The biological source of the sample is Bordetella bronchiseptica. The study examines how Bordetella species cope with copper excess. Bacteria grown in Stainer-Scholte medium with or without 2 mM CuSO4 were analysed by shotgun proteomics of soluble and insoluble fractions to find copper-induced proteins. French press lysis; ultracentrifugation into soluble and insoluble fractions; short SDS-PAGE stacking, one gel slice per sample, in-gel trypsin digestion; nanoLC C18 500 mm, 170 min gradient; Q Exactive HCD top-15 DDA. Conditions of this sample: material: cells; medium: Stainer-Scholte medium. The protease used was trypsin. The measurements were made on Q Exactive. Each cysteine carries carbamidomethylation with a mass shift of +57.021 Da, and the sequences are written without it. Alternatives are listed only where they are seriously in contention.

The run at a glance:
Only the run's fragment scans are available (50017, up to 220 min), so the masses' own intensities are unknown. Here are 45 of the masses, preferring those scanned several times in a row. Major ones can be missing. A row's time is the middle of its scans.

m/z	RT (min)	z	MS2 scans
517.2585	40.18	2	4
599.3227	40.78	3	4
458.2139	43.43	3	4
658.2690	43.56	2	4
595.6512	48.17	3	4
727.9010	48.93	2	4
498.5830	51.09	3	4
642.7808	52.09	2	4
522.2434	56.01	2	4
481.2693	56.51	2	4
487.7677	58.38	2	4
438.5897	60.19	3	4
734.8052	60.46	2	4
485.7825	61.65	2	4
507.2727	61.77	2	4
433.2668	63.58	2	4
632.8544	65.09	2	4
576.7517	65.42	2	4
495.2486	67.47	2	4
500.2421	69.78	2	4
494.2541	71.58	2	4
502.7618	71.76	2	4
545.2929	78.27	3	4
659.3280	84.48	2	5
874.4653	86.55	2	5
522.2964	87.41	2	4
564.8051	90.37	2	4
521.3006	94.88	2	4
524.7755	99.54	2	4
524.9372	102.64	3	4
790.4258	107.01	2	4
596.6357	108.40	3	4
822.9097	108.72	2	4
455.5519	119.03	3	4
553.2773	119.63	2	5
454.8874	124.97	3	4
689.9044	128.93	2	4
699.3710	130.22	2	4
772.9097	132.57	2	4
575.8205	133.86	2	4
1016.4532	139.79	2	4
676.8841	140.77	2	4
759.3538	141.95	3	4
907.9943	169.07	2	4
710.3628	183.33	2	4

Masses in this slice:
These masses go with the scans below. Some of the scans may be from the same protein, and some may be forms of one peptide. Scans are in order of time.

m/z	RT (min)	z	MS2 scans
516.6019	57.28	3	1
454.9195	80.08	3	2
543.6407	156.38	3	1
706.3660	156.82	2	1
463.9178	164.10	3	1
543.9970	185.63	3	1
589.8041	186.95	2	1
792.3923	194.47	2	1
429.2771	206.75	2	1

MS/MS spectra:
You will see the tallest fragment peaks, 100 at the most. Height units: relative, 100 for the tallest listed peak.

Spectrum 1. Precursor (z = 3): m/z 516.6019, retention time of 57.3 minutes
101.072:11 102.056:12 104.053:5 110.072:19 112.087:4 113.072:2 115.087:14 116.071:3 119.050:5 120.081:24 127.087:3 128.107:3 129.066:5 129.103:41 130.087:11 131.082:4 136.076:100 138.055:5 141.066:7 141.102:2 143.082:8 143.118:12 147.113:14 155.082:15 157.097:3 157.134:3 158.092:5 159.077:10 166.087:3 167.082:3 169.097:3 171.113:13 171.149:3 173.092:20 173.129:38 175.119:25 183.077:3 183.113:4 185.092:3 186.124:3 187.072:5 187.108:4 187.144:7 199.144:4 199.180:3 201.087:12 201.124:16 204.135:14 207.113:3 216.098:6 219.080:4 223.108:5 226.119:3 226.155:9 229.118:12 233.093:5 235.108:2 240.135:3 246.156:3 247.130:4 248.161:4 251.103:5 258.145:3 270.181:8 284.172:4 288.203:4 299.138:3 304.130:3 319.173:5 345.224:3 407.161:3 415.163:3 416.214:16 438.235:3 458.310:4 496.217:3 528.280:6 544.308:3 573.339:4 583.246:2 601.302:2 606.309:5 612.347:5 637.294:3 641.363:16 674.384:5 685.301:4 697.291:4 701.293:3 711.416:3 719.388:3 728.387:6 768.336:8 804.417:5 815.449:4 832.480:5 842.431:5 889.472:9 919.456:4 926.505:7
Assignment: unknown

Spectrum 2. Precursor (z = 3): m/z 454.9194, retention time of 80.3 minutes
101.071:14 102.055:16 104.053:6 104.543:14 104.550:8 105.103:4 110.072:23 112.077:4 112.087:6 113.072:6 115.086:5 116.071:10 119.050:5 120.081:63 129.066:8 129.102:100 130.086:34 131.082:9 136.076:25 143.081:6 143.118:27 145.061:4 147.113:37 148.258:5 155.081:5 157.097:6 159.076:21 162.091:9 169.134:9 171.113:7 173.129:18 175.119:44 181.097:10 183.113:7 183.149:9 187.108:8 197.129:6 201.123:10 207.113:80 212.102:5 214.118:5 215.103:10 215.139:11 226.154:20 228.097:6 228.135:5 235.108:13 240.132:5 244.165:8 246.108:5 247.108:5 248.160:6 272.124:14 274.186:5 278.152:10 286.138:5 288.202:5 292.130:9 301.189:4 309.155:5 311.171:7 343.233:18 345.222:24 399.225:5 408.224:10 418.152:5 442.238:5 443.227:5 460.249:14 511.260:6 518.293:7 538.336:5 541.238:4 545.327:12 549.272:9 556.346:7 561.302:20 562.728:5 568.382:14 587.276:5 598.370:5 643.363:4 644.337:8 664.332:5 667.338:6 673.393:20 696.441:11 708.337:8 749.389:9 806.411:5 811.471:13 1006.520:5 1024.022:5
Assignment: unidentified

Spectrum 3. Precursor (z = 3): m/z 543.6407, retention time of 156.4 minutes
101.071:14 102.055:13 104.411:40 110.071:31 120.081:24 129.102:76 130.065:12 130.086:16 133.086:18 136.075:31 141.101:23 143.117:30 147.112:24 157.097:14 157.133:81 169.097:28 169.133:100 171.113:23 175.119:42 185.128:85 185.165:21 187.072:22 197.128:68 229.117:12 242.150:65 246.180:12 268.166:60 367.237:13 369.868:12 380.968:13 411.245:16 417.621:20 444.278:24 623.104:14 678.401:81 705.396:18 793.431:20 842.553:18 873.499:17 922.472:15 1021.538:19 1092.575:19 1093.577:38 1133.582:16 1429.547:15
Assignment: ALGVPVAVEDPVAHVR (confident)
Fragment assignments: 102.055 is E immonium | 110.071 is H immonium | 157.133 is a2 | 175.119 is y1 | 185.128 is b2 | 242.150 is b3 | 268.166 is int. PVA | 411.245 is y3 | 678.401 is y6 | 793.431 is y7 | 922.472 is y8 | 1021.538 is y9 | 1092.575 is y10

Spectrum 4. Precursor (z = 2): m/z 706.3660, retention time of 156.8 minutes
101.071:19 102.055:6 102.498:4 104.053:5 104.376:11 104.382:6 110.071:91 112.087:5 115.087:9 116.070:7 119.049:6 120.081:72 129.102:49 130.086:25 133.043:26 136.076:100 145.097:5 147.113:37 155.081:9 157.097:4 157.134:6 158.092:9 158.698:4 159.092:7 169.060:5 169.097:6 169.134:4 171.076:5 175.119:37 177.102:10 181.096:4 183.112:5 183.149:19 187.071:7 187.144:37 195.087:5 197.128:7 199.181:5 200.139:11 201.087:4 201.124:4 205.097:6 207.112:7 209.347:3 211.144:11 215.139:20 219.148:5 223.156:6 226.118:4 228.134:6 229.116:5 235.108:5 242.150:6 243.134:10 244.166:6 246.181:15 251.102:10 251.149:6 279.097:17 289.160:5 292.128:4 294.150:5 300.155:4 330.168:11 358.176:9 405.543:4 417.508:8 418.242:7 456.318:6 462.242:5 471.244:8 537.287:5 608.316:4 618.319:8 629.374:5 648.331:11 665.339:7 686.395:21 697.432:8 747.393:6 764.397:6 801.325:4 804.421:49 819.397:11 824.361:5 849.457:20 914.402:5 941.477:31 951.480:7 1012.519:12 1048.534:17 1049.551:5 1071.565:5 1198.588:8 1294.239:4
Assignment: [-17.0265]-QFVIHGVTESGVR (probable)
Fragment assignments: 101.071 is Q immonium | 102.055 is E immonium | 110.071 is H immonium | 112.087 is R-NH3 immonium | 120.081 is F immonium | 158.092 is y1-NH3 | 175.119 is y1 | 358.176 is b3 | 418.242 is y4 | 462.242 is y9-H2O++ | 471.244 is y9++ | 608.316 is b5 | 648.331 is y6 | 665.339 is b6 | 747.393 is y7 | 804.421 is y8 | 941.477 is y9
Apparently also in the isolation window: TLDAYYGALAQAR (2+, m/z 706.86): 215.139 is b2 | 629.374 is y6 | 686.395 is y7 | 849.457 is y8 | 1012.519 is y9 | 1198.588 is y11

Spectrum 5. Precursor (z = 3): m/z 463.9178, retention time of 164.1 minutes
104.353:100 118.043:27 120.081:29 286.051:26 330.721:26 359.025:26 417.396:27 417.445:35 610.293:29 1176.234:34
Assignment: IYIHPRYNWK (unlikely)
Fragment assignments: 610.293 is y4

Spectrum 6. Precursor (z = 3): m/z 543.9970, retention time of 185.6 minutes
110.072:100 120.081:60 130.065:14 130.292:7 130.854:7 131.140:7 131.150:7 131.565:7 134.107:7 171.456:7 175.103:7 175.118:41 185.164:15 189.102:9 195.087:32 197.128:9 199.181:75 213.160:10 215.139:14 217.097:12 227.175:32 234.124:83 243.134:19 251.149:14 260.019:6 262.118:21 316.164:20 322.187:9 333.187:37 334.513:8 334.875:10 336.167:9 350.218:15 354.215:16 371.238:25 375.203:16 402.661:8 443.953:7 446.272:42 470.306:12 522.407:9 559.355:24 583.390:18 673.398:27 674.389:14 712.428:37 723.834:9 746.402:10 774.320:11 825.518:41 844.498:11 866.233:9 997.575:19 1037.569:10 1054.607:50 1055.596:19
Assignment: ILVLHGPNLNLLGTR (confident)
Fragment assignments: 110.072 is H immonium | 175.118 is y1 | 185.164 is int. LV-CO | 195.087 is int. HG | 199.181 is a2 | 213.160 is int. LV | 227.175 is b2 | 251.149 is int. LH | 316.164 is y3-NH3 | 333.187 is y3 | 350.218 is int. VLH | 446.272 is y4 | 559.355 is y5 | 673.398 is y6 | 844.498 is b8 | 997.575 is y9 | 1037.569 is y10-NH3 | 1054.607 is y10
Apparently also in the isolation window: NFLEIVPVR (2+, m/z 543.82): 262.118 is b2 | 371.238 is y3 | 375.203 is b3 | 470.306 is y4 | 583.390 is y5 | 712.428 is y6 | 825.518 is y7

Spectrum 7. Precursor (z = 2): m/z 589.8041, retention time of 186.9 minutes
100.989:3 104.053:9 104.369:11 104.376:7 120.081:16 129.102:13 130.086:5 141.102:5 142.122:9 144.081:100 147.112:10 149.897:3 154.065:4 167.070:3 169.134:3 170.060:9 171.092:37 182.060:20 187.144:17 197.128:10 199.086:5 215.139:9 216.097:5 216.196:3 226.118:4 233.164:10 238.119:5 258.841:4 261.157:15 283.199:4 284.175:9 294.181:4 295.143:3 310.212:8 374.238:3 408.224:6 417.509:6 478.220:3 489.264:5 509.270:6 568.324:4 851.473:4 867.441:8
Assignment: unassigned

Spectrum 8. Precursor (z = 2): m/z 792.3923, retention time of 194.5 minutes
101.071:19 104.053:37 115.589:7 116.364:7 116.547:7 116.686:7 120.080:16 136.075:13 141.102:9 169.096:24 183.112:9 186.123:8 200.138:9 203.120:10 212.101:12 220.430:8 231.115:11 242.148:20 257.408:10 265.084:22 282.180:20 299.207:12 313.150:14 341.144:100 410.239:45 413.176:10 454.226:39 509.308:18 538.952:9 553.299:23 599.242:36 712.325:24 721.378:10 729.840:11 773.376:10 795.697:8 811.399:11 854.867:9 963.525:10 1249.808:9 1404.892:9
Assignment: no confident match

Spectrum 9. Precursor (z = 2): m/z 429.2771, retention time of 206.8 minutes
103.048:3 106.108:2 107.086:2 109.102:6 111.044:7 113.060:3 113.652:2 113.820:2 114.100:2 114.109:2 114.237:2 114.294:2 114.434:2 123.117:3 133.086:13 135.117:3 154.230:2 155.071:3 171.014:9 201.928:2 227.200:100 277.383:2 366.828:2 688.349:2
Assignment: unassigned

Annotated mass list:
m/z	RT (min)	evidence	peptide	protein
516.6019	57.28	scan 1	unassigned	-
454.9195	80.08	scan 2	unassigned	-
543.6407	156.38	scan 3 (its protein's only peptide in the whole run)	ALGVPVAVEDPVAHVR	2-dehydropantoate 2-reductase (A0ABR4RET2) (rests on one peptide)
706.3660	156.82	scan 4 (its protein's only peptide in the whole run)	[-17.0265]-QFVIHGVTESGVR	PF12112 family protein (A0ABR4RCW8) (rests on one peptide)
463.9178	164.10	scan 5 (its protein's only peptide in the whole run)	IYIHPRYNWK (only a guess)	F2 of Bos taurus, a contaminant, if the peptide is right (rests on one peptide)
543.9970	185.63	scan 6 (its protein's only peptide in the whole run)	ILVLHGPNLNLLGTR	aroQ (rests on one peptide)
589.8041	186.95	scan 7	unassigned	-
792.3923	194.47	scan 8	unassigned	-
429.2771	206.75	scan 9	unassigned	-